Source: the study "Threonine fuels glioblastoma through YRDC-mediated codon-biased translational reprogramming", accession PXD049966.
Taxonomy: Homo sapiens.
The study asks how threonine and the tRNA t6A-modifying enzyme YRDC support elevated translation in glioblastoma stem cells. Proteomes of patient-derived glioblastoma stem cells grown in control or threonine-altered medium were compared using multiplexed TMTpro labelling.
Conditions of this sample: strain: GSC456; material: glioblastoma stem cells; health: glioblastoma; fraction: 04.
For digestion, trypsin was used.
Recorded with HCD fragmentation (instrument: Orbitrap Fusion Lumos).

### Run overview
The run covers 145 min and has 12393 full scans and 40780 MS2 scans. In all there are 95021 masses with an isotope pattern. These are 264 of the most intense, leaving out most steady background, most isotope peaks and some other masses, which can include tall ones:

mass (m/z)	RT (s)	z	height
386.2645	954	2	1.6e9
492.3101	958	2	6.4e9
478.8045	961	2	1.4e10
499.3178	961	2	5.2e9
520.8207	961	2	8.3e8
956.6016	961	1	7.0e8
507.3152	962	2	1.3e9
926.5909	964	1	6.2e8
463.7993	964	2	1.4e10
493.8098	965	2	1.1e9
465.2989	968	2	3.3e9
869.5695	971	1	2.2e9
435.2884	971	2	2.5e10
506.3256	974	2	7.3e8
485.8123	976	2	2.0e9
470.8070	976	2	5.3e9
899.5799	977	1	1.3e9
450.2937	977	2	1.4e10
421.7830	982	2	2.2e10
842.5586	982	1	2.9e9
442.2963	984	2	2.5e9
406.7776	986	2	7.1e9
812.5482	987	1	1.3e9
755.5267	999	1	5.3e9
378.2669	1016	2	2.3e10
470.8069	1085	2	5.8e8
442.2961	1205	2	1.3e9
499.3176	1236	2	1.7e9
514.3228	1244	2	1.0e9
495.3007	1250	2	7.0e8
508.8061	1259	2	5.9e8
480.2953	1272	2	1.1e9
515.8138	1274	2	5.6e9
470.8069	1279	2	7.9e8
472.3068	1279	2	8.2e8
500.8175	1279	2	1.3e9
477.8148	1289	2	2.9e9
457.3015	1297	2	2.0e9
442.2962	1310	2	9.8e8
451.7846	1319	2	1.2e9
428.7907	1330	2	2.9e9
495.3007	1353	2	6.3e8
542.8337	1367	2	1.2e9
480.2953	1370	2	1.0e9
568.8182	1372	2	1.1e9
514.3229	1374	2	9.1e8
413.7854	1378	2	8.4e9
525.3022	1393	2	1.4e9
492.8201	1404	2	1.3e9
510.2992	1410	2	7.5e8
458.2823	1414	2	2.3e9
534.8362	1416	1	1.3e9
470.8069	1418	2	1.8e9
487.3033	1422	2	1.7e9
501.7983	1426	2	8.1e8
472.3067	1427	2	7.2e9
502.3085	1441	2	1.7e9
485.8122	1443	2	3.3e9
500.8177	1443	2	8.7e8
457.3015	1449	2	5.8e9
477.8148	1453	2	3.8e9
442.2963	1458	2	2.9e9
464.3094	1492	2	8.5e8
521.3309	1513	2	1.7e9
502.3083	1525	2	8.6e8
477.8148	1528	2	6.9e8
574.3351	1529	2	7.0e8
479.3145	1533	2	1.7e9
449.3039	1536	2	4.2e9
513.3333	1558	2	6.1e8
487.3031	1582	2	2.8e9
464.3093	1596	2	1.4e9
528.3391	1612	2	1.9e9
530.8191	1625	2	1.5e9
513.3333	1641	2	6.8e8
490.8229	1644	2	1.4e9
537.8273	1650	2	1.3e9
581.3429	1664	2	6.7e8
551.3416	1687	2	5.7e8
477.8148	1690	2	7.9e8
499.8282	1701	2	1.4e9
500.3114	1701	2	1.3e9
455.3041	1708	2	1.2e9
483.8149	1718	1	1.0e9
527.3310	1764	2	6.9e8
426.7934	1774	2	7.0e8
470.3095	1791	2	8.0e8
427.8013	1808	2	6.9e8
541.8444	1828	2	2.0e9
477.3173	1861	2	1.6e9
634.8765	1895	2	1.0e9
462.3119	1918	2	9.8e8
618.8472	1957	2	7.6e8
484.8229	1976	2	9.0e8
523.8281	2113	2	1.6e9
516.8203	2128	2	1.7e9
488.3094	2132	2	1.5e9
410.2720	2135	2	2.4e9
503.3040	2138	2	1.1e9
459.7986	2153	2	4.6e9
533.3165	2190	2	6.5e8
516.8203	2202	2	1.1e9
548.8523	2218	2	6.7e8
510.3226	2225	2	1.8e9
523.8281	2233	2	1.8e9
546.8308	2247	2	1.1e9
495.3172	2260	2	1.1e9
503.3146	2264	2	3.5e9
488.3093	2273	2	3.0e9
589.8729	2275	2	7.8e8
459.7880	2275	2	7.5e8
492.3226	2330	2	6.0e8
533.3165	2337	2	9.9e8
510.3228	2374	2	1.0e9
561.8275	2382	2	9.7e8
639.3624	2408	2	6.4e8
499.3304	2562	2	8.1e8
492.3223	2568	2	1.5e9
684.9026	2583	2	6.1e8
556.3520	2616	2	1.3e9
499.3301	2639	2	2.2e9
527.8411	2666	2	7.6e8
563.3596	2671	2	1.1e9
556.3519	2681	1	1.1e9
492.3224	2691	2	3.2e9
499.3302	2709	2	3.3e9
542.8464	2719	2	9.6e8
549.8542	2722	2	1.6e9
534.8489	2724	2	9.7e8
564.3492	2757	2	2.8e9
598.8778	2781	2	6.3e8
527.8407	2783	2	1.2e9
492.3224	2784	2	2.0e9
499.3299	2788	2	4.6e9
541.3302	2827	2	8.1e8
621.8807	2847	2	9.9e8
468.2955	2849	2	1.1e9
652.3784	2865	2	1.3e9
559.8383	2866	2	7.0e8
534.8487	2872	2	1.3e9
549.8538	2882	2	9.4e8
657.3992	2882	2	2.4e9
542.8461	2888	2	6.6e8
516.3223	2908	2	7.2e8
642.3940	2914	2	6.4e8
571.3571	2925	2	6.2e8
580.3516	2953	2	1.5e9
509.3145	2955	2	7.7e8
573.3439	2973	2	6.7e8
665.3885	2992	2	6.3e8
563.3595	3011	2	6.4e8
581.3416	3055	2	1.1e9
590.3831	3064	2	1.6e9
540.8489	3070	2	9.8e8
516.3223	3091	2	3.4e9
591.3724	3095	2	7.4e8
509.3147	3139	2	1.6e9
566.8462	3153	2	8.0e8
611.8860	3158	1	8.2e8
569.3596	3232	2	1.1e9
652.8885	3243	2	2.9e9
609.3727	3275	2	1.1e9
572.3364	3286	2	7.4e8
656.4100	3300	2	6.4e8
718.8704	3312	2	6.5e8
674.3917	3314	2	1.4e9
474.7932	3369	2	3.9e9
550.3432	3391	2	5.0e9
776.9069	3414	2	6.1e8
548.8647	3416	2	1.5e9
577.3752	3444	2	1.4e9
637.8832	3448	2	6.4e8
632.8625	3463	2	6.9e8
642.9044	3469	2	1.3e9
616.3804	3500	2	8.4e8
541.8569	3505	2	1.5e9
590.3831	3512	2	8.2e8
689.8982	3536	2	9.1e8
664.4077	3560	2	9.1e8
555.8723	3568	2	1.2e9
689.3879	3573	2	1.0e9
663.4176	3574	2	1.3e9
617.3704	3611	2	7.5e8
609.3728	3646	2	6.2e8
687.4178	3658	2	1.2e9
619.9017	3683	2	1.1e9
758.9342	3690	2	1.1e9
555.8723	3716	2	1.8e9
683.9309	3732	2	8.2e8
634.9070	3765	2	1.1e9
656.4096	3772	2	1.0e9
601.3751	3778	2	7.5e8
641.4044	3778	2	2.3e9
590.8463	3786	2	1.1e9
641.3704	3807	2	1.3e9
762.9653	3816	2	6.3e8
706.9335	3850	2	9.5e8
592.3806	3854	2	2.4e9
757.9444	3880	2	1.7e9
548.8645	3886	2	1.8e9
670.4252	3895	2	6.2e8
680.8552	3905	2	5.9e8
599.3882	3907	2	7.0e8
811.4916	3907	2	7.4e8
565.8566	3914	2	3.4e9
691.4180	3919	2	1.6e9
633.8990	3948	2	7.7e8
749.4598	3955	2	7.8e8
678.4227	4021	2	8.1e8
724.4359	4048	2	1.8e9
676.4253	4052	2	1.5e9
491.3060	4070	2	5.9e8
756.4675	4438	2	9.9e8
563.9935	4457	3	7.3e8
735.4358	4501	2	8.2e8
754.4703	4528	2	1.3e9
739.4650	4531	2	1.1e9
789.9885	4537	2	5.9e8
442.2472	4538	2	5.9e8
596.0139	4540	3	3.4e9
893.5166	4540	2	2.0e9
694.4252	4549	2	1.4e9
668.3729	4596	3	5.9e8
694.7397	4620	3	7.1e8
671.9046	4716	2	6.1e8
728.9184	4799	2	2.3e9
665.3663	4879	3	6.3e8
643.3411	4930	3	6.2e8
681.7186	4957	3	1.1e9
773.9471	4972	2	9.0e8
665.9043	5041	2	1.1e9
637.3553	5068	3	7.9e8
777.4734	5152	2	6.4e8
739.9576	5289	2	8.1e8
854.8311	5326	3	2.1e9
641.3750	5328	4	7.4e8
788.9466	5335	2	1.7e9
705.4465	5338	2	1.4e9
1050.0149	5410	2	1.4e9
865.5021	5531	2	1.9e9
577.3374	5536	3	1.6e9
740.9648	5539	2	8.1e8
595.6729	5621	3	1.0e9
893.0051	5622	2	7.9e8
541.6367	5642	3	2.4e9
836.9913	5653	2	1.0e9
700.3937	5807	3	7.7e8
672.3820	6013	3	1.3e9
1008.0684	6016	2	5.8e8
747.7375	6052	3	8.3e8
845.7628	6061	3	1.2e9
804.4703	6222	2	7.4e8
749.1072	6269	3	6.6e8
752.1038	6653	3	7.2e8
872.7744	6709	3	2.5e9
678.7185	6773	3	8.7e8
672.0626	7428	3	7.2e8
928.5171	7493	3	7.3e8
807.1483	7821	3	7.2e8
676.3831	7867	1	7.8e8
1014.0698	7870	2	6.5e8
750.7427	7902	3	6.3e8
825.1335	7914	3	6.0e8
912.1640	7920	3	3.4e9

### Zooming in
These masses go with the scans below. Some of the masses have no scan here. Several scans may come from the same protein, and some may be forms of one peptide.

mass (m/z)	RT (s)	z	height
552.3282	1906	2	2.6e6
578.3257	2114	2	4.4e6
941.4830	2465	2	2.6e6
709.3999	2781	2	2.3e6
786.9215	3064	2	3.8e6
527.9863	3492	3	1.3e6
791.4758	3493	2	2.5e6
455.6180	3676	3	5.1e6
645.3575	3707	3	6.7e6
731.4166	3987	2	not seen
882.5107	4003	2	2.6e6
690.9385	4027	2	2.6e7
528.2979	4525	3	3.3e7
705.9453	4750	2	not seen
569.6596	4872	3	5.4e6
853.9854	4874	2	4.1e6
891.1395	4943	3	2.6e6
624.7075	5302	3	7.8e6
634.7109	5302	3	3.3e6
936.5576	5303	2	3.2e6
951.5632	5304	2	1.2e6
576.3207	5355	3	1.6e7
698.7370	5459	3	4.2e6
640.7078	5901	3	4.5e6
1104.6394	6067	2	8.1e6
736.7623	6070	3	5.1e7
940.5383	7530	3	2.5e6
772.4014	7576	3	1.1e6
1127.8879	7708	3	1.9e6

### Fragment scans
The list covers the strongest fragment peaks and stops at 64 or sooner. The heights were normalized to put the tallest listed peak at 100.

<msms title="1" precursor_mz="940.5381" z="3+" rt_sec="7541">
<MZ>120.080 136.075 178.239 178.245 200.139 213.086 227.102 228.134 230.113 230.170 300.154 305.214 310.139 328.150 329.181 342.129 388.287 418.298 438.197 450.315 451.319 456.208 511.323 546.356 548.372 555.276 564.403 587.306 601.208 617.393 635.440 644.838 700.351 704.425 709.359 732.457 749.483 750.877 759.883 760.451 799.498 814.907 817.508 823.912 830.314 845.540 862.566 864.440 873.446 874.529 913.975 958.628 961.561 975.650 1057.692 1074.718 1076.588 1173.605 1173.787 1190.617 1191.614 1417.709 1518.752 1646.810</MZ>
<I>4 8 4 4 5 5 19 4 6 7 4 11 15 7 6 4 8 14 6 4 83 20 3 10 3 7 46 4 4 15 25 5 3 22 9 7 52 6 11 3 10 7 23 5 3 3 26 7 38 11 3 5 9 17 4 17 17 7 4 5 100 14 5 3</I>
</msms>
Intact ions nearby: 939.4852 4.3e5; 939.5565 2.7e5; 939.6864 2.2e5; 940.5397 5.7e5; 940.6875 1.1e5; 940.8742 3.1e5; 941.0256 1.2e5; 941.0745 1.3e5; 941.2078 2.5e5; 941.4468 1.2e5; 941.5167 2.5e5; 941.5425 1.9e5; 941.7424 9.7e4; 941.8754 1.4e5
Possible identities:
- [+304.2071]-LGAASLGSDDPETQVVLINAIK[+304.2071] - secure
Protein: Talin-2 (TLN2, Q9Y4G6)
Ions assigned:
| m/z | ion |
|---|---|
| 1191.61 | b10 |
| 451.32 | y1 |
| 749.48 | y4 |
| 564.40 | y2 |
| 862.57 | y5 |
| 635.44 | y3 |
| 817.51 | b6 |
| 704.43 | b5 |
| 456.21 | int. PETQ |
| 227.10 | int. PE |
| 975.65 | y6 |
| 1076.59 | b9 |
| 1074.72 | y7 |
| 617.39 | b4 |
| 310.14 | int. PET-H2O |
| 418.30 | b1 |
| 1417.71 | b12 |
| 305.21 | cleaved tag |
| 874.53 | b7 |
| 546.36 | b3 |
| 799.50 | b6-H2O |
| 961.56 | b8 |
| 1173.61 | b10-H2O |
| 328.15 | int. PET |
| 555.28 | int. PETQV |
| 732.46 | y4-NH3 |
| 230.11 | int. TQ |
| 329.18 | int. TQV |
| 1518.75 | b13 |
| 213.09 | int. DP |
| 200.14 | int. QV-CO |
| 958.63 | y6-NH3 |
| 1057.69 | y7-NH3 |
| 228.13 | int. QV |
| 1173.79 | y8 |
| 342.13 | int. DPE |
| 845.54 | y5-NH3 |
| 1646.81 | b14 |

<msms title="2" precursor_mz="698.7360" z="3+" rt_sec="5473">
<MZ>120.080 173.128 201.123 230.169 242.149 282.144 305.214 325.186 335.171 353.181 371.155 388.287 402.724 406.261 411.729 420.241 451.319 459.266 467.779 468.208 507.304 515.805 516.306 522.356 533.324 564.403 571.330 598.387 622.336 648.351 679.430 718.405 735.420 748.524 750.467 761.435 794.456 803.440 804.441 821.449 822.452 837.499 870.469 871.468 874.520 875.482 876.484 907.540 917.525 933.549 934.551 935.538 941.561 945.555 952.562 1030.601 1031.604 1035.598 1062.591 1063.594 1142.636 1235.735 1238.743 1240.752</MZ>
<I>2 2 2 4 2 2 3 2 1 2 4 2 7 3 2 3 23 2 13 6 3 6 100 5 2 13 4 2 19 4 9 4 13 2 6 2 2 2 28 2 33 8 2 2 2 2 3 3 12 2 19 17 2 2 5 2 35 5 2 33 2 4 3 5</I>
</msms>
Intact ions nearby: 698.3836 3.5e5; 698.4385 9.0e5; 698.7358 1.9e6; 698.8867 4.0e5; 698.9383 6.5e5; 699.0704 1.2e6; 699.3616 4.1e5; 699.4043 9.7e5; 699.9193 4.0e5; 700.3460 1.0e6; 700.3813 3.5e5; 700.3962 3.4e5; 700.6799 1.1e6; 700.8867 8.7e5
Possible identities:
- [+304.2071]-TTDLSIQPPSADLK[+304.2071] - secure
Protein: Protein AHNAK2 (AHNAK2, Q8IVF2)
Ions assigned:
| m/z | ion |
|---|---|
| 516.31 | y7++ |
| 1031.60 | y7 |
| 822.45 | b5 |
| 1063.59 | b7 |
| 804.44 | b5-H2O |
| 451.32 | y1 |
| 934.55 | y6 |
| 622.34 | b3 |
| 935.54 | b6 |
| 564.40 | y2 |
| 735.42 | b4 |
| 467.78 | y6++ |
| 917.53 | b6-H2O |
| 679.43 | y3 |
| 837.50 | y5 |
| 468.21 | int. PPSAD |
| 750.47 | y4 |
| 1035.60 | a7 |
| 571.33 | y8-H2O++ |
| 371.16 | int. PSAD |
| 907.54 | a6 |
| 406.26 | b1 |
| 305.21 | cleaved tag |
| 507.30 | b2 |
| 242.15 | int. IQ |
| 459.27 | y6-NH3++ |
| 1142.64 | b8-H2O |
| 173.13 | int. LS-CO |
| 201.12 | int. LS |
| 794.46 | y12++ |
| 353.18 | int. PPSA |
| 282.14 | int. PPS |

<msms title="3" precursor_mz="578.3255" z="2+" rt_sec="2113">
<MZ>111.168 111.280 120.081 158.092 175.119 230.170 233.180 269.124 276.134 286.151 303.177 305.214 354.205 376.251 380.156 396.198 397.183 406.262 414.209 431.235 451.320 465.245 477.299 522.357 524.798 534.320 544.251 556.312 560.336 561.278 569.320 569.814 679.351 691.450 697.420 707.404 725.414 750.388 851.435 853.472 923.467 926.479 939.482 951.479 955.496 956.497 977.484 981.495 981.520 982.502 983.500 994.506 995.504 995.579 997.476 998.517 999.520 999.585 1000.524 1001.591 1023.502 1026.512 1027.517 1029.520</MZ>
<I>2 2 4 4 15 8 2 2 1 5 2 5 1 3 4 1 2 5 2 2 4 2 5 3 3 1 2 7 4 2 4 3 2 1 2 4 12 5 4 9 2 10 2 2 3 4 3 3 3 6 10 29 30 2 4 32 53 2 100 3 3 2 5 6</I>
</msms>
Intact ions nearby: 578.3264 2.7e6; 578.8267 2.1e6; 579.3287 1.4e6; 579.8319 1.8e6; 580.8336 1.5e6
Possible identities:
- [+304.2071]-TATFQQR - secure
Protein: Polymerase delta-interacting protein 3 (POLDIP3, Q9BY77)
Ions assigned:
| m/z | ion |
|---|---|
| 175.12 | y1 |
| 725.41 | b4 |
| 853.47 | b5 |
| 406.26 | b1 |
| 750.39 | y6 |
| 286.15 | y2-NH3 |
| 477.30 | b2 |
| 305.21 | cleaved tag |
| 560.34 | b3-H2O |
| 707.40 | b4-H2O |
| 569.32 | precursor-H2O++ |
| 120.08 | imm F |
| 158.09 | y1-NH3 |
| 569.81 | precursor-NH3++ |
| 679.35 | y5 |
| 303.18 | y2 |
| 697.42 | a4 |
| 414.21 | y3-NH3 |
| 431.24 | y3 |
| 561.28 | y4-NH3 |

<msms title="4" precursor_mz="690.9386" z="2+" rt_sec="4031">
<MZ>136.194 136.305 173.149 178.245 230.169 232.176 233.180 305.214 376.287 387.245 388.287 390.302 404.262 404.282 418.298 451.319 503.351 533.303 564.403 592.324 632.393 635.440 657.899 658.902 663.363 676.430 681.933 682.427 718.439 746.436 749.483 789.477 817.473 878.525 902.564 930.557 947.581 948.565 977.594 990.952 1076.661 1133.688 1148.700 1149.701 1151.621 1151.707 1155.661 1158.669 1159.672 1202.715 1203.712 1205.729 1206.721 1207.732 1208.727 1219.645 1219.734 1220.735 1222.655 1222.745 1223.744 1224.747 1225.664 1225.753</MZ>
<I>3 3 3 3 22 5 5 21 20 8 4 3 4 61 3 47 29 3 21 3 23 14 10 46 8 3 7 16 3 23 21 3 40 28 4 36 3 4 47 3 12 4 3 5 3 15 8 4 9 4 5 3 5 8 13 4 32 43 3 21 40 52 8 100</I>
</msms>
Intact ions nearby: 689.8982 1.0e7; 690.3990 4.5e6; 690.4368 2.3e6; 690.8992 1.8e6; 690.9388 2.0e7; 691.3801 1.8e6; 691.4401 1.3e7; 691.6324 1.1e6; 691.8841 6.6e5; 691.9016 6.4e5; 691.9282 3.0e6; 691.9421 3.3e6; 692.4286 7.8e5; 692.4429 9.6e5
Possible identities:
- [+304.2071]-VVENALK[+304.2071] - secure
Protein: Importin-11 (IPO11, Q9UI26)
Ions assigned:
| m/z | ion |
|---|---|
| 404.28 | b1 |
| 977.59 | y6 |
| 451.32 | y1 |
| 817.47 | b5 |
| 930.56 | b6 |
| 503.35 | b2 |
| 878.53 | y5 |
| 632.39 | b3 |
| 746.44 | b4 |
| 749.48 | y4 |
| 305.21 | cleaved tag |
| 564.40 | y2 |
| 376.29 | a1 |
| 682.43 | precursor-NH3++ |
| 635.44 | y3 |
| 681.93 | precursor-H2O++ |
| 902.56 | a6 |
| 718.44 | a4 |
| 789.48 | a5 |

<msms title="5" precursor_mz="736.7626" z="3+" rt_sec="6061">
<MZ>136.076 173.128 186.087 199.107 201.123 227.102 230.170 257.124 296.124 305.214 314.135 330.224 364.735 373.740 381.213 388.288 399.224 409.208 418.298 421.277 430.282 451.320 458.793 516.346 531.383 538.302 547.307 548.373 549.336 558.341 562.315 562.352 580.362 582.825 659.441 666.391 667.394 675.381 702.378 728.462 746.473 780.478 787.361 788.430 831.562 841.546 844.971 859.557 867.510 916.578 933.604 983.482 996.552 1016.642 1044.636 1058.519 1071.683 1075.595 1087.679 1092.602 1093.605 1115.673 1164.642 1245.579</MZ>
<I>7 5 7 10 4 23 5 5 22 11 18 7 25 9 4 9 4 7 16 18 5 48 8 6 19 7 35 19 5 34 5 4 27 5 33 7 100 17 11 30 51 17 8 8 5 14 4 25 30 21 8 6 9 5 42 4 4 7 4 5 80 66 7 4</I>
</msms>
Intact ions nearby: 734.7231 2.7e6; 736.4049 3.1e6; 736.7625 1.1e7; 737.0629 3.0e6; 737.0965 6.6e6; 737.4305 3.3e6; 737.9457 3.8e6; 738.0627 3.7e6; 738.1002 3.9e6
Possible identities:
- [+304.2071]-LLQSIGQAPESISEK[+304.2071] - secure
Protein: NEDD8-activating enzyme E1 regulatory subunit (NAE1, Q13564)
Ions assigned:
| m/z | ion |
|---|---|
| 667.39 | y3 |
| 1093.61 | y7 |
| 1115.67 | b8 |
| 746.47 | b4 |
| 451.32 | y1 |
| 1044.64 | b7 |
| 547.31 | y7++ |
| 659.44 | b3 |
| 867.51 | y5 |
| 728.46 | b4-H2O |
| 580.36 | y2 |
| 859.56 | b5 |
| 227.10 | int. PE |
| 296.12 | int. PES-H2O |
| 916.58 | b6 |
| 531.38 | b2 |
| 314.14 | int. PES |
| 780.48 | y4 |
| 418.30 | b1 |
| 841.55 | b5-H2O |
| 305.21 | cleaved tag |
| 199.11 | int. PE-CO |
| 996.55 | y6 |
| 186.09 | int. GQ |
| 1164.64 | y8 |
| 1075.60 | y7-H2O |
| 538.30 | y7-H2O++ |
| 582.83 | y8++ |
| 173.13 | int. SI-CO |
| 1016.64 | a7 |
| 257.12 | int. GQA |
| 831.56 | a5 |
| 1087.68 | a8 |
| 201.12 | int. SI |
| 562.35 | y2-H2O |

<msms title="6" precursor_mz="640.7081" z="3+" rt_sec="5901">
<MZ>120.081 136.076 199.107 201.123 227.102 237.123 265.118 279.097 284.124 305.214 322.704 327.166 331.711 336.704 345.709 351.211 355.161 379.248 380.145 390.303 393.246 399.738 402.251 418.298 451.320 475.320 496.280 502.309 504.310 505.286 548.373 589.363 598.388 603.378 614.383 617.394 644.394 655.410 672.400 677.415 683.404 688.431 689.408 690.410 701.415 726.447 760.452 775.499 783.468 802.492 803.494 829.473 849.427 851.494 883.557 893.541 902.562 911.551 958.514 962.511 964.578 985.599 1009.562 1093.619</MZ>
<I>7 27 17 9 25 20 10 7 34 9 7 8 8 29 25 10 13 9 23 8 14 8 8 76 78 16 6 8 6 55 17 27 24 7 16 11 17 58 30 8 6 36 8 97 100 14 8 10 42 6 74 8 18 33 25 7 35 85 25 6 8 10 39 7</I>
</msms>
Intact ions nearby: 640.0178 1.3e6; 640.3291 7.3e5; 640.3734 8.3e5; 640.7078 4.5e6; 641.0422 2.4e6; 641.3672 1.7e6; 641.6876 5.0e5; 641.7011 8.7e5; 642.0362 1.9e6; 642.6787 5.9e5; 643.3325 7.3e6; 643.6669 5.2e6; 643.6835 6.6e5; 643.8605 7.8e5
Possible identities:
- [+304.2071]-LPEGPLPEGAGFK[+304.2071] - secure
Protein: Protein AHNAK2 (AHNAK2, Q8IVF2)
Ions assigned:
| m/z | ion |
|---|---|
| 701.42 | b4 |
| 911.55 | b6 |
| 451.32 | y1 |
| 418.30 | b1 |
| 655.41 | y3 |
| 505.29 | y7++ |
| 783.47 | y5 |
| 1009.56 | y7 |
| 284.12 | int. PEG |
| 227.10 | int. PE |
| 883.56 | a6 |
| 598.39 | y2 |
| 644.39 | b3 |
| 199.11 | int. PE-CO |
| 726.45 | y4 |
| 355.16 | int. PEGA |
| 305.21 | cleaved tag |
| 390.30 | a1 |
| 120.08 | imm F |
| 893.54 | b6-H2O |
| 496.28 | y7-H2O++ |
| 683.40 | b4-H2O |

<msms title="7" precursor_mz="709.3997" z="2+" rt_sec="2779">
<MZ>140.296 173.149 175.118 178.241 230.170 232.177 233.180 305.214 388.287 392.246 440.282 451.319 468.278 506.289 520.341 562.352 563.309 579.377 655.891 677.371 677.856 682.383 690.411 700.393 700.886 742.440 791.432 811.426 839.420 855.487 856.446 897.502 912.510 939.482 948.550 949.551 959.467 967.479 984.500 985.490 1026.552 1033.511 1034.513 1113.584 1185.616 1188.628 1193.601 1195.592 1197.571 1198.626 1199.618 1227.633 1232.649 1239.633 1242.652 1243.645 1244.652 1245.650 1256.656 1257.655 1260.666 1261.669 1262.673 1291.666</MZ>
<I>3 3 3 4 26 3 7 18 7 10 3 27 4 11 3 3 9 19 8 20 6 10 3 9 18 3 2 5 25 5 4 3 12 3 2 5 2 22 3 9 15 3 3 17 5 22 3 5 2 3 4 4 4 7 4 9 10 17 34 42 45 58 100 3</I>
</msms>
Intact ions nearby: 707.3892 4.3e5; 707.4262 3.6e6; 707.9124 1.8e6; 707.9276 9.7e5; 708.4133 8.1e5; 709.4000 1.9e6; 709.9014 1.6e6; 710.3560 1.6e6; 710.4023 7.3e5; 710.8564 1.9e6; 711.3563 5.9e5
Possible identities:
- [+304.2071]-SNGFEQK[+304.2071] - secure
Protein: BUD13 homolog (BUD13, Q9BRD0)
Ions assigned:
| m/z | ion |
|---|---|
| 451.32 | y1 |
| 839.42 | b5 |
| 967.48 | b6 |
| 579.38 | y2 |
| 305.21 | cleaved tag |
| 700.89 | precursor-NH3++ |
| 1026.55 | y6 |
| 912.51 | y5 |
| 506.29 | b2 |
| 392.25 | b1 |
| 700.39 | precursor-H2O++ |
| 563.31 | b3 |
| 855.49 | y4 |
| 811.43 | a5 |
| 562.35 | y2-NH3 |
| 939.48 | a6 |
| 690.41 | y3-H2O |

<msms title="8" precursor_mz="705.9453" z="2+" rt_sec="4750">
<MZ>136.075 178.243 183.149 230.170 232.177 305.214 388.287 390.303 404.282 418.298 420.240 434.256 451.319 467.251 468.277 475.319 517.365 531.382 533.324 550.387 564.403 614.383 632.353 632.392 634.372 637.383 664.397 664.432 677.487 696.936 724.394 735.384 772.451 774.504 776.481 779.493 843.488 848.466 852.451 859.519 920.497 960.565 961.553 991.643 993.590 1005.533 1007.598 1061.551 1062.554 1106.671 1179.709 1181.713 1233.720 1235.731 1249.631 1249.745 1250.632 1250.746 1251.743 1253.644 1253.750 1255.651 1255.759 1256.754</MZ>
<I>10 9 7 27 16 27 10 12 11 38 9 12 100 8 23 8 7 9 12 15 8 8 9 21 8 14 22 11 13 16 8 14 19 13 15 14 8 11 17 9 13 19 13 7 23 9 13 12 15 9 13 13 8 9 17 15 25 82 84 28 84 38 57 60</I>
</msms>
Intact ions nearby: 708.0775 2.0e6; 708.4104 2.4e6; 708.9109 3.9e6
Possible identities:
- [+304.2071]-DLTLGGVK[+304.2071] - probable
Protein: DNA-directed RNA polymerase III subunit RPC4 (POLR3D, P05423)
Ions assigned:
| m/z | ion |
|---|---|
| 451.32 | y1 |
| 305.21 | cleaved tag |
| 960.57 | b7 |
| 696.94 | precursor-H2O++ |
| 550.39 | y2 |
| 533.32 | b2 |
| 664.43 | y4 |
| 420.24 | b1 |
| 634.37 | b3 |
| 843.49 | b6-H2O |
| 991.64 | y7 |

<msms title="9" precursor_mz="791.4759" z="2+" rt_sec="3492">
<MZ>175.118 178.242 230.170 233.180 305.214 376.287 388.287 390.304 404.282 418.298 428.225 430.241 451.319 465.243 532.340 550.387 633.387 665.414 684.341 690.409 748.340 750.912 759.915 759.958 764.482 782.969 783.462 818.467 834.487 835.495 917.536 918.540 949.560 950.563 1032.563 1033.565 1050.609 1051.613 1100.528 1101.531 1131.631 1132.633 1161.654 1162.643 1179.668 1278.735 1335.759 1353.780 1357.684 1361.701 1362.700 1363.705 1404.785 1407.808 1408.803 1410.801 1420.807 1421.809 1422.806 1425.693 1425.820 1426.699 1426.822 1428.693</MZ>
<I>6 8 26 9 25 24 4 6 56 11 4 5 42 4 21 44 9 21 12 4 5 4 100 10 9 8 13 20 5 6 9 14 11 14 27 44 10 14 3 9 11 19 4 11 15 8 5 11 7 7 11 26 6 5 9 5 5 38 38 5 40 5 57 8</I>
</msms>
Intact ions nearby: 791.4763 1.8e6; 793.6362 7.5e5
Possible identities:
- [+304.2071]-VQTGQVDVK[+304.2071] - secure
Protein: Protein AHNAK2 (AHNAK2, Q8IVF2)
Ions assigned:
| m/z | ion |
|---|---|
| 404.28 | b1 |
| 550.39 | y2 |
| 451.32 | y1 |
| 1032.56 | b7 |
| 305.21 | cleaved tag |
| 376.29 | a1 |
| 532.34 | b2 |
| 665.41 | y3 |
| 818.47 | b5 |
| 1131.63 | b8 |
| 949.56 | y6 |
| 1050.61 | y7 |
| 633.39 | b3 |
| 917.54 | b6 |
| 764.48 | y4 |
| 782.97 | precursor-NH3++ |
| 690.41 | b4 |

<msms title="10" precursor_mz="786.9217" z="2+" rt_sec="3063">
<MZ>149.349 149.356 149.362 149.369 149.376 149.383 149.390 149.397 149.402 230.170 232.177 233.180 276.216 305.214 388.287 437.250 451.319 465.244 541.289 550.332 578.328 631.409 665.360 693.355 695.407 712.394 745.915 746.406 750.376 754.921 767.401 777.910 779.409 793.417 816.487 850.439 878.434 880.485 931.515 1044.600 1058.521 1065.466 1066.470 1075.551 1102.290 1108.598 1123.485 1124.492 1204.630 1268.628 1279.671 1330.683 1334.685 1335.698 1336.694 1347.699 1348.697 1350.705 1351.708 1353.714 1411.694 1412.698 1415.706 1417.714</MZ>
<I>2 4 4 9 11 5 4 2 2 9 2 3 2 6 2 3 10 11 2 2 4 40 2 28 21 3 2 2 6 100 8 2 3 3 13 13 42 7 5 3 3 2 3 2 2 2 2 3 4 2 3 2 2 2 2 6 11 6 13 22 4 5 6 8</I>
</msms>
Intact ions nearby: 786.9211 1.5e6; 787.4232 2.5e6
Possible identities:
- [+304.2071]-C[+57.0215]LDGQPM[+15.9949]K[+304.2071] - secure
Protein: Polymerase delta-interacting protein 3 (POLDIP3, Q9BY77)
Ions assigned:
| m/z | ion |
|---|---|
| 754.92 | precursor-CH4SO++ |
| 878.43 | b5 |
| 631.41 | y3-CH4SO |
| 693.36 | b3 |
| 695.41 | y3 |
| 850.44 | a5 |
| 816.49 | y5-CH4SO |
| 465.24 | b1 |
| 451.32 | y1 |
| 880.49 | y5 |
| 750.38 | b4 |
| 305.21 | cleaved tag |
| 931.52 | y6-CH4SO |
| 578.33 | b2 |
| 1058.52 | b7-CH4SO |
| 437.25 | a1 |
| 1044.60 | y7-CH4SO |
| 1108.60 | y7 |
| 550.33 | a2 |
| 665.36 | a3 |
| 777.91 | precursor-H2O++ |

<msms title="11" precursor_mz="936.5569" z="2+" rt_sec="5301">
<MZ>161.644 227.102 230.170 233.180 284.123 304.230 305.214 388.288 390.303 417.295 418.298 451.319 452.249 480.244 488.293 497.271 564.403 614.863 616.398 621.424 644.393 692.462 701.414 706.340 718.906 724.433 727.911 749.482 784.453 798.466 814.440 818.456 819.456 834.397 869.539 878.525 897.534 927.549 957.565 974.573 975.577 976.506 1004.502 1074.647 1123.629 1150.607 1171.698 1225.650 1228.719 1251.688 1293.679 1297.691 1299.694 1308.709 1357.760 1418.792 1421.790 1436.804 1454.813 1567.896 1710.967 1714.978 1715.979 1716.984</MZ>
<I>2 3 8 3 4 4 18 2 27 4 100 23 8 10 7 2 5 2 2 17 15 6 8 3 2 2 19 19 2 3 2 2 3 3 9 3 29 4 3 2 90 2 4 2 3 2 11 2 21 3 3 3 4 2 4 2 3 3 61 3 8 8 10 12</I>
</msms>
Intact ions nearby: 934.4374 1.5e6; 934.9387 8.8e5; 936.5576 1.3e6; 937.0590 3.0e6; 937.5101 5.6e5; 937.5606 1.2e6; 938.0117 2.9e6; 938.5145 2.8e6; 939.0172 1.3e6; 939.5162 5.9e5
Possible identities:
- [+304.2071]-LPEGPVPEGAGLK[+304.2071] - secure
Protein: Protein AHNAK2 (AHNAK2, Q8IVF2)
Ions assigned:
| m/z | ion |
|---|---|
| 418.30 | b1 |
| 975.58 | y7 |
| 1454.81 | y12 |
| 897.53 | b6 |
| 390.30 | a1 |
| 451.32 | y1 |
| 1228.72 | y10 |
| 749.48 | y5 |
| 727.91 | y12++ |
| 305.21 | cleaved tag |
| 621.42 | y3 |
| 644.39 | b3 |
| 1171.70 | y9 |
| 480.24 | int. PEGPV |
| 869.54 | a6 |
| 701.41 | b4 |
| 488.29 | y7++ |
| 692.46 | y4 |
| 564.40 | y2 |
| 927.55 | precursor-H2O++ |
| 284.12 | int. PEG |
| 1357.76 | y11 |
| 1123.63 | b8 |
| 1436.80 | y12-H2O |
| 957.57 | y7-H2O |
| 1251.69 | b10 |
| 227.10 | int. PE |
| 878.53 | y6 |
| 1421.79 | b12 |
| 798.47 | b5 |
| 616.40 | a3 |
| 718.91 | y12-H2O++ |
| 1308.71 | b11 |
| 1074.65 | y8 |
| 614.86 | y10++ |

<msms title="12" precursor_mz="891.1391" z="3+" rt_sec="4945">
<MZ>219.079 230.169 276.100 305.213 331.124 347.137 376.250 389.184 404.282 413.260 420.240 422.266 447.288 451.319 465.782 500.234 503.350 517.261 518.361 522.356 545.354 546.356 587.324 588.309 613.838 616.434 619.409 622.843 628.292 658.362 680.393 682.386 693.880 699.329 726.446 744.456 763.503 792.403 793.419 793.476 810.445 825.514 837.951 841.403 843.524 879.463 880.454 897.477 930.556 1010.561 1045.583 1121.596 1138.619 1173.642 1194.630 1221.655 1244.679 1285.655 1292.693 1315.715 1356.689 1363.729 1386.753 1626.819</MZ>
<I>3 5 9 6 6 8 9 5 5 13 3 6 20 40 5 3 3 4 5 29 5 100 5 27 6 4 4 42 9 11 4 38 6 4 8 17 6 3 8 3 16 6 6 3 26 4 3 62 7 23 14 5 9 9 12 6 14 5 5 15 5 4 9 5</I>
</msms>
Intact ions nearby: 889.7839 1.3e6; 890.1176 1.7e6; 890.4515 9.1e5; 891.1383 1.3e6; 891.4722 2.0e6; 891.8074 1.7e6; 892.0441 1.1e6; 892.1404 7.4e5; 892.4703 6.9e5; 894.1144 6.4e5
Possible identities:
- [+304.2071]-AAVPTVSDQAAAM[+15.9949]QLSQC[+57.0215]AK[+304.2071] - secure
Protein: Talin-2 (TLN2, Q9Y4G6)
Ions assigned:
| m/z | ion |
|---|---|
| 546.36 | b3 |
| 897.48 | y5 |
| 451.32 | y1 |
| 682.39 | y3 |
| 522.36 | y2 |
| 843.52 | b6 |
| 1010.56 | y6 |
| 447.29 | b2 |
| 744.46 | b5 |
| 810.45 | y4 |
| 1315.72 | b11 |
| 1045.58 | b8 |
| 1244.68 | b10 |
| 1138.62 | y7 |
| 1173.64 | b9 |
| 1386.75 | b12 |
| 628.29 | int. PTVSDQ |
| 376.25 | b1 |
| 276.10 | int. M[+15.9949]Q |
| 726.45 | b5-H2O |
| 347.14 | int. AM[+15.9949]Q |
| 793.42 | y4-NH3 |
| 930.56 | b7 |
| 825.51 | b6-H2O |
| 305.21 | cleaved tag |
| 331.12 | int. SDQ |
| 1221.66 | y8-CH4SO |
| 1285.66 | y8 |
| 1292.69 | y9-CH4SO |
| 518.36 | a3 |
| 1626.82 | y12 |
| 1121.60 | y7-NH3 |
| 389.18 | int. M[+15.9949]QL |
| 1356.69 | y9 |
| 1363.73 | y10-CH4SO |
| 879.46 | y5-H2O |
| 500.23 | int. PTVSD |
| 219.08 | int. AM[+15.9949] |
| 880.45 | y5-NH3 |

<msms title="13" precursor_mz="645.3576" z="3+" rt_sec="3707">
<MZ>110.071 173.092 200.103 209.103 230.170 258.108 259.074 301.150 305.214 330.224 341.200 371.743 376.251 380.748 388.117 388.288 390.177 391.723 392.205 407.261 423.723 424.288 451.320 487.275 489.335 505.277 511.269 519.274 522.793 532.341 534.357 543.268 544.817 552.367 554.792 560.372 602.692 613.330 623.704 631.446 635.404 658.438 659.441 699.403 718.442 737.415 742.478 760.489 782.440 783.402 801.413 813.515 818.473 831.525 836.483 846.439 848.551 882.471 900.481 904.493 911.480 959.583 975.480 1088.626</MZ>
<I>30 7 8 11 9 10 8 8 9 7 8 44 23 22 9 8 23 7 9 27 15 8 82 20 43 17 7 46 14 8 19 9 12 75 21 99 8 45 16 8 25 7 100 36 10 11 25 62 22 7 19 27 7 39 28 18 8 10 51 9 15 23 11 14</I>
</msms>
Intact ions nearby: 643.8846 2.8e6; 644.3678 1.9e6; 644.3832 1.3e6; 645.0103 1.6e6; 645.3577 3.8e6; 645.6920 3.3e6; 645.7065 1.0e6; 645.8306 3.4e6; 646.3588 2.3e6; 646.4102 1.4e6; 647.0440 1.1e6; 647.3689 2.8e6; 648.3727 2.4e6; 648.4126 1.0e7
Possible identities:
- [+304.2071]-AIAVTAQEM[+15.9949]M[+15.9949]TK[+304.2071] - secure
Protein: Talin-2 (TLN2, Q9Y4G6)
Ions assigned:
| m/z | ion |
|---|---|
| 659.44 | b4 |
| 560.37 | b3 |
| 451.32 | y1 |
| 552.37 | y2 |
| 760.49 | b5 |
| 489.34 | b2 |
| 831.53 | b6 |
| 699.40 | y3 |
| 813.52 | b6-H2O |
| 635.40 | y3-CH4SO |
| 742.48 | b5-H2O |
| 959.58 | b7 |
| 376.25 | b1 |
| 782.44 | y4-CH4SO |
| 534.36 | y2-H2O |
| 846.44 | y4 |
| 911.48 | y5-CH4SO |
| 423.72 | y4++ |
| 1088.63 | b8 |
| 975.48 | y5 |
| 258.11 | int. QE |
| 305.21 | cleaved tag |
| 543.27 | y6-H2O++ |
| 200.10 | int. AQ |
| 631.45 | a4 |
| 341.20 | y3-H2O++ |
| 301.15 | int. TAQ |
| 173.09 | int. TA |
| 391.72 | y4-CH4SO++ |

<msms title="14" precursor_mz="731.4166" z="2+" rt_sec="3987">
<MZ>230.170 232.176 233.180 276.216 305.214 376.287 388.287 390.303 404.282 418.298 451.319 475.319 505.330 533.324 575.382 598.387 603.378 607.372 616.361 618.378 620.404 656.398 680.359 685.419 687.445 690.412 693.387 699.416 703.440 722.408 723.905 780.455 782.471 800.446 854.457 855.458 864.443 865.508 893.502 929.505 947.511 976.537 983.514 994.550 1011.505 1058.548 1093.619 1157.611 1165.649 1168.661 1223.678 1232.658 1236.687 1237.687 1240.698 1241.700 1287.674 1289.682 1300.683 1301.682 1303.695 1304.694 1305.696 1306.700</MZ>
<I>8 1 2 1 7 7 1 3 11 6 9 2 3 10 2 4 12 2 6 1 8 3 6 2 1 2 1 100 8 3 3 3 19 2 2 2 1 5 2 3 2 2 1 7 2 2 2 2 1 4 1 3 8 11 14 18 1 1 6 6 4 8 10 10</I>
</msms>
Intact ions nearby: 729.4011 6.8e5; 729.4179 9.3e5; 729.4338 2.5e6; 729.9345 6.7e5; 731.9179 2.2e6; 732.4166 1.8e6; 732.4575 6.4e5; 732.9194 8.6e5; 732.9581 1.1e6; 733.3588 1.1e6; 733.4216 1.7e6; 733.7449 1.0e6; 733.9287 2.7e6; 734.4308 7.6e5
Possible identities:
- [+304.2071]-VEM[+15.9949]PSFK[+304.2071] - secure
Protein: Protein AHNAK2 (AHNAK2, Q8IVF2)
Ions assigned:
| m/z | ion |
|---|---|
| 699.42 | precursor-CH4SO++ |
| 782.47 | y4 |
| 404.28 | b1 |
| 533.32 | b2 |
| 451.32 | y1 |
| 376.29 | a1 |
| 994.55 | y6-CH4SO |
| 305.21 | cleaved tag |
| 680.36 | b3 |
| 616.36 | b3-CH4SO |
| 865.51 | y5-CH4SO |
| 598.39 | y2 |
| 722.41 | precursor-H2O++ |
| 505.33 | a2 |
| 929.51 | y5 |
| 1058.55 | y6 |
| 685.42 | y3 |
| 947.51 | b6-CH4SO |
| 800.45 | b5-CH4SO |
| 1011.51 | b6 |
| 864.44 | b5 |
| 983.51 | a6 |

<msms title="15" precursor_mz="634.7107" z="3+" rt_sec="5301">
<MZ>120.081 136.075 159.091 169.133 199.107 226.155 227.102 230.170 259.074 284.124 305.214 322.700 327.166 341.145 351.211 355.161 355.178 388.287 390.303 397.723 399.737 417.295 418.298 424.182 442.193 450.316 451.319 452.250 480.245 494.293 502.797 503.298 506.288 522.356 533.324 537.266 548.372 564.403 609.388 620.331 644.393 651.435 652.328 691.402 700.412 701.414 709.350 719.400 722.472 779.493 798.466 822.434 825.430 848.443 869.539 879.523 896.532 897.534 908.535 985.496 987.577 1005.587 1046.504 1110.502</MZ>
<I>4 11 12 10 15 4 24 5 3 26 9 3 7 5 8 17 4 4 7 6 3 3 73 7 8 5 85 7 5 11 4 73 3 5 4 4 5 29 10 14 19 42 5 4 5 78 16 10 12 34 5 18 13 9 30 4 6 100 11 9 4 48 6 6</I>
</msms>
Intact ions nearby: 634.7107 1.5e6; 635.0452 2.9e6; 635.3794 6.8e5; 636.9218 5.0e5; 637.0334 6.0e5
Possible identities:
- [+304.2071]-LPEGPVPEGASLK[+304.2071] - secure
Protein: Protein AHNAK2 (AHNAK2, Q8IVF2)
Ions assigned:
| m/z | ion |
|---|---|
| 897.53 | b6 |
| 451.32 | y1 |
| 701.41 | b4 |
| 503.30 | y7++ |
| 418.30 | b1 |
| 1005.59 | y7 |
| 651.44 | y3 |
| 779.49 | y5 |
| 869.54 | a6 |
| 564.40 | y2 |
| 284.12 | int. PEG |
| 227.10 | int. PE |
| 644.39 | b3 |
| 355.16 | int. PEGA |
| 199.11 | int. PE-CO |
| 722.47 | y4 |
| 494.29 | y7-H2O++ |
| 908.54 | y6 |
| 305.21 | cleaved tag |
| 442.19 | int. PEGAS |
| 390.30 | a1 |
| 798.47 | b5 |
| 480.25 | int. PEGPV |
| 879.52 | b6-H2O |
| 987.58 | y7-H2O |

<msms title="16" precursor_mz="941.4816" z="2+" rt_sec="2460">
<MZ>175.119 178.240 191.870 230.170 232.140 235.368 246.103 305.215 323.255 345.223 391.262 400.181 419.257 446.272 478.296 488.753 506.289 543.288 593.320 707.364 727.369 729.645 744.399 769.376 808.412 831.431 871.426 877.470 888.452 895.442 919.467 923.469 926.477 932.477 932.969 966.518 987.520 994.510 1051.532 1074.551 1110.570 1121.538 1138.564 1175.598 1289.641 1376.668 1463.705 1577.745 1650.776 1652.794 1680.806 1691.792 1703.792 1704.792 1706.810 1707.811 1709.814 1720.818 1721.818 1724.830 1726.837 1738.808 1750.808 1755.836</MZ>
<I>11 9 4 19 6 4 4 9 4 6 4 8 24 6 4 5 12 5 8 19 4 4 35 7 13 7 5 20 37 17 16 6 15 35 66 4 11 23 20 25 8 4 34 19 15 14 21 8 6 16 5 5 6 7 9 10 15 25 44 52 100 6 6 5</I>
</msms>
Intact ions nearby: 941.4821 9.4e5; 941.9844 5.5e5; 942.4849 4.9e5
Possible identities:
- [+304.2071]-NSSNTSVGSPSNTIGR - secure
Protein: CLIP-associating protein 1 (CLASP1, Q7Z460)
Ions assigned:
| m/z | ion |
|---|---|
| 932.97 | precursor-NH3++ |
| 888.45 | y9 |
| 744.40 | y7 |
| 932.48 | precursor-H2O++ |
| 1138.56 | b9 |
| 1074.55 | y11 |
| 419.26 | b1 |
| 994.51 | b7 |
| 1463.71 | y15 |
| 1051.53 | b8 |
| 707.36 | b4 |
| 1175.60 | y12 |
| 895.44 | b6 |
| 1289.64 | y13 |
| 1376.67 | y14 |
| 808.41 | b5 |
| 506.29 | b2 |
| 175.12 | y1 |
| 987.52 | y10 |
| 305.22 | cleaved tag |
| 593.32 | b3 |
| 400.18 | int. PSNT |
| 1110.57 | a9 |
| 831.43 | y8 |
| 232.14 | y2 |
| 345.22 | y3 |
| 446.27 | y4 |
| 871.43 | y9-NH3 |
| 543.29 | y5-NH3 |
| 966.52 | a7 |
| 727.37 | y7-NH3 |
| 391.26 | a1 |
| 1121.54 | b9-NH3 |
| 478.30 | a2 |

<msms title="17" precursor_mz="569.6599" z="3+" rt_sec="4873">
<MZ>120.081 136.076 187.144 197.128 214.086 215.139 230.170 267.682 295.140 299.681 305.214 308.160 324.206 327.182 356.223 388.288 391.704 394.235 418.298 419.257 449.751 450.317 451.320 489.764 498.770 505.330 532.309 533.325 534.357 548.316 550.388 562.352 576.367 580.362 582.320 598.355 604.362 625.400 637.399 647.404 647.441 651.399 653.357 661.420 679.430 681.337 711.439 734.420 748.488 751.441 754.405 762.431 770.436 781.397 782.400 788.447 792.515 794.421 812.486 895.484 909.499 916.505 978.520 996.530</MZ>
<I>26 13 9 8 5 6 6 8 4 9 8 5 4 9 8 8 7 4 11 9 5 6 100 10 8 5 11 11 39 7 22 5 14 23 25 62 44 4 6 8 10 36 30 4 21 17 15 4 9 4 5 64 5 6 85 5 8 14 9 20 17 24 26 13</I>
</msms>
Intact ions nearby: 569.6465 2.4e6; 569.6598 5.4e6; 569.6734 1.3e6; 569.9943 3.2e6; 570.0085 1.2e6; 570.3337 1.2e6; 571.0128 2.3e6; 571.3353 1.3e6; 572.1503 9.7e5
Possible identities:
- [+304.2071]-NYAELTIM[+15.9949]K[+304.2071] - secure
Protein: CLIP-associating protein 1 (CLASP1, Q7Z460)
Ions assigned:
| m/z | ion |
|---|---|
| 451.32 | y1 |
| 782.40 | b4 |
| 598.36 | y2 |
| 534.36 | y2-CH4SO |
| 653.36 | b3 |
| 978.52 | b6-H2O |
| 582.32 | b2 |
| 895.48 | b5 |
| 711.44 | y3 |
| 136.08 | imm Y |
| 996.53 | b6 |
| 647.44 | y3-CH4SO |
| 299.68 | y2++ |
| 187.14 | int. LT-CO |
| 419.26 | b1 |
| 748.49 | y4-CH4SO |
| 812.49 | y4 |
| 305.21 | cleaved tag |
| 267.68 | y2-CH4SO++ |
| 197.13 | int. LT-H2O |
| 356.22 | y3++ |
| 215.14 | int. LT |
| 754.41 | a4 |

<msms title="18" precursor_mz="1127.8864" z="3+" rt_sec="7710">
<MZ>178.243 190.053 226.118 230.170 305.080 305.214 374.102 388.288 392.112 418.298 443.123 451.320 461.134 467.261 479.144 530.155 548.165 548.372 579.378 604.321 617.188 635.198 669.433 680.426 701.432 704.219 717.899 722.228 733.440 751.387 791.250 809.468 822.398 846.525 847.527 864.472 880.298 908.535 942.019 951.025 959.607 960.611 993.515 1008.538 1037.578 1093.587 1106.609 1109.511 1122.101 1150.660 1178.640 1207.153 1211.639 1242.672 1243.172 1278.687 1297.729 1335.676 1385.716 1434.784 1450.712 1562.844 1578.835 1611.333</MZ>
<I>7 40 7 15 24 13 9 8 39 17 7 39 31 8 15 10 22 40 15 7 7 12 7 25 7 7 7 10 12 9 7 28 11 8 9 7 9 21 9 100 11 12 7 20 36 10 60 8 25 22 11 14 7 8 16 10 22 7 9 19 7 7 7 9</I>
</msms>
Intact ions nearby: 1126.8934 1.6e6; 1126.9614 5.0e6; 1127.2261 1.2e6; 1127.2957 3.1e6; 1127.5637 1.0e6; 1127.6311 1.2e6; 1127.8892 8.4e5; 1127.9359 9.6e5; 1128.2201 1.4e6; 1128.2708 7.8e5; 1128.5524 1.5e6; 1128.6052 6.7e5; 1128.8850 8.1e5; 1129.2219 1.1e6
Possible identities:
- [+42.0106]-M[+15.9949]DSSSSSSAAGLGAVDPQLQHFIEVETQK[+304.2071] - secure
Protein: Mitochondrial import inner membrane translocase subunit Tim8 A (TIMM8A, O60220)
Ions assigned:
| m/z | ion |
|---|---|
| 951.03 | y13++ |
| 190.05 | b1 |
| 451.32 | y1 |
| 392.11 | b3 |
| 1037.58 | y6 |
| 461.13 | b4-H2O |
| 809.47 | y4 |
| 680.43 | y3 |
| 1122.10 | y17++ |
| 305.08 | b2 |
| 548.17 | b5-H2O |
| 1297.73 | y8 |
| 1150.66 | y7 |
| 908.54 | y5 |
| 1008.54 | y14++ |
| 1434.78 | y9 |
| 1243.17 | y20++ isotope |
| 579.38 | y2 |
| 479.14 | b4 |
| 1207.15 | y19++ |
| 305.21 | cleaved tag |
| 635.20 | b6-H2O |
| 1178.64 | y18++ |
| 722.23 | b7-H2O |
| 1093.59 | y16++ |
| 942.02 | y13-H2O++ |
| 374.10 | b3-H2O |
| 880.30 | b9-H2O |
| 751.39 | int. PQLQHF |
| 467.26 | int. PQLQ |
| 1242.67 | y20++ |
| 604.32 | int. PQLQH |
| 226.12 | int. PQ |
| 717.90 | y9++ |
| 1562.84 | y10 |

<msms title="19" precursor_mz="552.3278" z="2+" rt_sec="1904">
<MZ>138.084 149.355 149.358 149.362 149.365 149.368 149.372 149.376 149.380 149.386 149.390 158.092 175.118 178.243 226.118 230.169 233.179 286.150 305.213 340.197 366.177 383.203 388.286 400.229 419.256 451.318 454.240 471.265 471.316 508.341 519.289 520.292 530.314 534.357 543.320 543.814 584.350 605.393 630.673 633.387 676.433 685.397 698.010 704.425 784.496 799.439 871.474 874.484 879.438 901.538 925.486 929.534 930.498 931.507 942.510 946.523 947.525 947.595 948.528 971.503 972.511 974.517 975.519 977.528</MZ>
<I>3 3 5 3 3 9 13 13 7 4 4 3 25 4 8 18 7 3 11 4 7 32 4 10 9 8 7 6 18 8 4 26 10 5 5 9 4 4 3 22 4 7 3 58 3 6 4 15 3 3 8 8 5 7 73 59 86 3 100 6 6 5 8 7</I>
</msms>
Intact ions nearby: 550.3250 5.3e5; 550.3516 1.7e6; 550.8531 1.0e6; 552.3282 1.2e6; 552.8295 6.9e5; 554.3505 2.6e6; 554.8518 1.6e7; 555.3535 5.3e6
Possible identities:
- [+304.2071]-NTLAPQR - secure
Protein: Sorting nexin-21 (SNX21, Q969T3)
Ions assigned:
| m/z | ion |
|---|---|
| 704.43 | b4 |
| 383.20 | y3-NH3 |
| 175.12 | y1 |
| 633.39 | b3 |
| 305.21 | cleaved tag |
| 400.23 | y3 |
| 419.26 | b1 |
| 543.81 | precursor-NH3++ |
| 929.53 | b6 |
| 685.40 | y6 |
| 454.24 | y4-NH3 |
| 471.27 | y4 |
| 543.32 | precursor-H2O++ |
| 584.35 | y5 |
| 676.43 | a4 |
| 605.39 | a3 |
| 158.09 | y1-NH3 |
| 286.15 | y2-NH3 |
| 901.54 | a6 |

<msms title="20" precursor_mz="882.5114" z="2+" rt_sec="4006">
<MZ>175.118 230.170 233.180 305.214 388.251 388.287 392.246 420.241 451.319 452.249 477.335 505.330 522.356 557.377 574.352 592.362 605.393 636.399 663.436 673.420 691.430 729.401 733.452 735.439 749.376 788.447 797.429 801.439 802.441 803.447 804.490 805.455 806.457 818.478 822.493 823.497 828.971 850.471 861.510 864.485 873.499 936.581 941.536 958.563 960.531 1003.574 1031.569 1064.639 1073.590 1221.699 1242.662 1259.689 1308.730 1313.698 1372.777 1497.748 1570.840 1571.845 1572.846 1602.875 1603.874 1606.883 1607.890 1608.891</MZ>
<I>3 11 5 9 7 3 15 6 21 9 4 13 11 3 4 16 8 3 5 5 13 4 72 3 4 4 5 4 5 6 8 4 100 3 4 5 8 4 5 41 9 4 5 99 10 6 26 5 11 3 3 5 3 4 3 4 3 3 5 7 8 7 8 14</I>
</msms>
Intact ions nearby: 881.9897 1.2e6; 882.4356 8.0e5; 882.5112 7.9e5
Possible identities:
- [+304.2071]-SLSVDPGAPNAK[+304.2071] - secure
Protein: Talin-2 (TLN2, Q9Y4G6)
Ions assigned:
| m/z | ion |
|---|---|
| 806.46 | b5 |
| 958.56 | y7 |
| 733.45 | y4 |
| 1031.57 | b8 |
| 451.32 | y1 |
| 592.36 | b3 |
| 392.25 | b1 |
| 691.43 | b4 |
| 505.33 | b2 |
| 1073.59 | y8 |
| 522.36 | y2 |
| 960.53 | b7 |
| 873.50 | precursor-H2O++ |
| 305.21 | cleaved tag |
| 804.49 | y5 |
| 1003.57 | a8 |
| 663.44 | a4 |
| 1259.69 | y10 |
| 861.51 | y6 |
| 941.54 | y7-NH3 |
| 673.42 | b4-H2O |
| 477.34 | a2 |
| 788.45 | b5-H2O |
| 574.35 | b3-H2O |
| 1313.70 | b11 |
| 636.40 | y3 |
| 1372.78 | y11 |
| 1242.66 | b10 |

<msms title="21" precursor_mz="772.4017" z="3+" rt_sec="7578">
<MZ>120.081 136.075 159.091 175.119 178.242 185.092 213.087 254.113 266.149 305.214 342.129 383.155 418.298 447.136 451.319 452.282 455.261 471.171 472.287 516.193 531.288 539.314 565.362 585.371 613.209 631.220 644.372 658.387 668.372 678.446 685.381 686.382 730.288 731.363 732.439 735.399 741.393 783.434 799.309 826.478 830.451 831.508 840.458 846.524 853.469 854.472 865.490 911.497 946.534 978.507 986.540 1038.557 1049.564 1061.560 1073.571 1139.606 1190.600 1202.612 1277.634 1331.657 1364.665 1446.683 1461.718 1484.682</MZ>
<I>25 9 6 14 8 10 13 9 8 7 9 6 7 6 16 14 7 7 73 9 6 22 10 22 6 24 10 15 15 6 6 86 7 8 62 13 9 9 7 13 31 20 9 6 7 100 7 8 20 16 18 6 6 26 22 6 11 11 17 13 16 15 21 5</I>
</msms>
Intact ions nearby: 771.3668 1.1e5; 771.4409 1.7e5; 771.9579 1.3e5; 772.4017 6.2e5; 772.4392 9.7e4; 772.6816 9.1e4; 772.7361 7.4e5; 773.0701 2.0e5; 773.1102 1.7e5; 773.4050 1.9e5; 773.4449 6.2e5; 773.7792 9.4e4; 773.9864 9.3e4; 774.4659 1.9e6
Possible identities:
- [+304.2071]-FSFPAPSSEDDVFIPTVR - secure
Protein: Protein AHNAK2 (AHNAK2, Q8IVF2)
Ions assigned:
| m/z | ion |
|---|---|
| 854.47 | b5 |
| 686.38 | b3 |
| 472.29 | y4 |
| 732.44 | y6 |
| 1061.56 | y9 |
| 120.08 | imm F |
| 631.22 | int. PSSEDD |
| 585.37 | y5 |
| 539.31 | b2 |
| 1461.72 | y13 |
| 831.51 | y7 |
| 946.53 | y8 |
| 1277.63 | y11 |
| 1364.67 | y12 |
| 668.37 | b3-H2O |
| 658.39 | a3 |
| 452.28 | b1 |
| 175.12 | y1 |
| 826.48 | a5 |
| 1190.60 | y10 |
| 185.09 | int. PS |
| 516.19 | int. PSSED |
| 783.43 | b4 |
| 266.15 | int. PAP |
| 731.36 | y13++ |
| 455.26 | y4-NH3 |
| 305.21 | cleaved tag |
| 1038.56 | b7 |
| 447.14 | int. SEDD |
| 531.29 | y9++ |
| 1484.68 | b11 |

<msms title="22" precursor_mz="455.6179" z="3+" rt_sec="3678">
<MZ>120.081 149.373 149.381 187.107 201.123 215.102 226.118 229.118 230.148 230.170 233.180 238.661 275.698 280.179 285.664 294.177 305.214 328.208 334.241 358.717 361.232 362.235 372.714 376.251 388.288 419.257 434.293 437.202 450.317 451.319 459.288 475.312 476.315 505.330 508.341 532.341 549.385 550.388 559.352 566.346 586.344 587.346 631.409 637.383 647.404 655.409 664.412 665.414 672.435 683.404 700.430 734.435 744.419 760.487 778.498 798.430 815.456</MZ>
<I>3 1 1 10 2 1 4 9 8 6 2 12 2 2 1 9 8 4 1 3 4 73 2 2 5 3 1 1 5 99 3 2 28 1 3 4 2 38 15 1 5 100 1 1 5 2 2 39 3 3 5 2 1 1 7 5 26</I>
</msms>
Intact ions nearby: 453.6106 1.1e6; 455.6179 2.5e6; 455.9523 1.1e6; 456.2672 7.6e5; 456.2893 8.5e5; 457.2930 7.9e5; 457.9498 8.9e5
Possible identities:
- [+304.2071]-GPQIDVK[+304.2071] - uncertain
- [+304.2071]-GPQLDVK[+304.2071] - uncertain
Protein: Protein AHNAK2 (AHNAK2, Q8IVF2)
Ions assigned for the first candidate:
| m/z | ion |
|---|---|
| 587.35 | b3 |
| 451.32 | y1 |
| 362.24 | b1 |
| 665.41 | y3 |
| 550.39 | y2 |
| 815.46 | b5 |
| 559.35 | a3 |
| 187.11 | int. DV-CO |
| 229.12 | int. ID |
| 305.21 | cleaved tag |
| 778.50 | y4 |
| 700.43 | b4 |
| 647.40 | y3-H2O |
| 798.43 | b5-NH3 |
| 226.12 | int. PQ |
| 683.40 | b4-NH3 |
| 459.29 | b2 |
| 672.44 | a4 |
| 275.70 | y2++ |
| 201.12 | int. ID-CO |
| 215.10 | int. DV |
| 434.29 | y1-NH3 |
| 334.24 | a1 |
| 760.49 | y4-H2O |

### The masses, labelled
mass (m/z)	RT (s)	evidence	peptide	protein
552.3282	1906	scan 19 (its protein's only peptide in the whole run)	[+304.2071]-NTLAPQR	SNX21 (rests on one peptide)
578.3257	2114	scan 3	[+304.2071]-TATFQQR	POLDIP3
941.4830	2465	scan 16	[+304.2071]-NSSNTSVGSPSNTIGR	CLASP1
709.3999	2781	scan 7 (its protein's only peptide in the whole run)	[+304.2071]-SNGFEQK[+304.2071]	BUD13 (rests on one peptide)
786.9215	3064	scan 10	[+304.2071]-C[+57.0215]LDGQPM[+15.9949]K[+304.2071]	POLDIP3
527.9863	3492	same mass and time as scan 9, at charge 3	[+304.2071]-VQTGQVDVK[+304.2071]	AHNAK2
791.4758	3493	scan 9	[+304.2071]-VQTGQVDVK[+304.2071]	AHNAK2
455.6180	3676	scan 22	[+304.2071]-GPQIDVK[+304.2071] (I or L uncertain)	AHNAK2
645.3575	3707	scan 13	[+304.2071]-AIAVTAQEM[+15.9949]M[+15.9949]TK[+304.2071]	TLN2
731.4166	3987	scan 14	[+304.2071]-VEM[+15.9949]PSFK[+304.2071]	AHNAK2
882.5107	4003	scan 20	[+304.2071]-SLSVDPGAPNAK[+304.2071]	TLN2
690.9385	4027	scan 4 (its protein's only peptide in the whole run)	[+304.2071]-VVENALK[+304.2071]	IPO11 (rests on one peptide)
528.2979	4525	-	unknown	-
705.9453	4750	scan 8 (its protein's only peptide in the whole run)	[+304.2071]-DLTLGGVK[+304.2071]	POLR3D (rests on one peptide)
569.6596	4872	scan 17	[+304.2071]-NYAELTIM[+15.9949]K[+304.2071]	CLASP1
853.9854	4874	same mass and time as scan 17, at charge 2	[+304.2071]-NYAELTIM[+15.9949]K[+304.2071]	CLASP1
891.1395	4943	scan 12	[+304.2071]-AAVPTVSDQAAAM[+15.9949]QLSQC[+57.0215]AK[+304.2071]	TLN2
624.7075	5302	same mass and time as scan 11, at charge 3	[+304.2071]-LPEGPVPEGAGLK[+304.2071]	AHNAK2
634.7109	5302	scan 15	[+304.2071]-LPEGPVPEGASLK[+304.2071]	AHNAK2
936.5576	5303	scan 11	[+304.2071]-LPEGPVPEGAGLK[+304.2071]	AHNAK2
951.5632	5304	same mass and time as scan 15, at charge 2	[+304.2071]-LPEGPVPEGASLK[+304.2071]	AHNAK2
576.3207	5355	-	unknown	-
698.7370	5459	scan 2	[+304.2071]-TTDLSIQPPSADLK[+304.2071]	AHNAK2
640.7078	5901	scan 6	[+304.2071]-LPEGPLPEGAGFK[+304.2071]	AHNAK2
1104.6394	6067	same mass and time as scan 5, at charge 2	[+304.2071]-LLQSIGQAPESISEK[+304.2071]	NAE1
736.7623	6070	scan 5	[+304.2071]-LLQSIGQAPESISEK[+304.2071]	NAE1
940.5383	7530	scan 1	[+304.2071]-LGAASLGSDDPETQVVLINAIK[+304.2071]	TLN2
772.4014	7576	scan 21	[+304.2071]-FSFPAPSSEDDVFIPTVR	AHNAK2
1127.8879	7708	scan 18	[+42.0106]-M[+15.9949]DSSSSSSAAGLGAVDPQLQHFIEVETQK[+304.2071]	TIMM8A

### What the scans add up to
- Scans 1, 12, 13 and 20: 4 peptides of Talin-2 (TLN2, Q9Y4G6). These scans cover residues 1008-1027, 1323-1334, 1864-1875 and 2065-2086 of its 2542 residues.
- Scans 2, 6, 9, 11, 14, 15, 21 and 22: 8 peptides of Protein AHNAK2 (AHNAK2, Q8IVF2). These scans cover residues 919-925, 933-939, 1396-1408, 1726-1738, 2033-2055, 4036-4048 and 5394-5411 of its 5795 residues.
- Scans 3 and 10: 2 peptides of Polymerase delta-interacting protein 3 (POLDIP3, Q9BY77). These scans cover residues 47-53 and 338-345 of its 421 residues.
- Scans 16 and 17: 2 peptides of CLIP-associating protein 1 (CLASP1, Q7Z460). These scans cover residues 1083-1098 and 1383-1391 of its 1538 residues.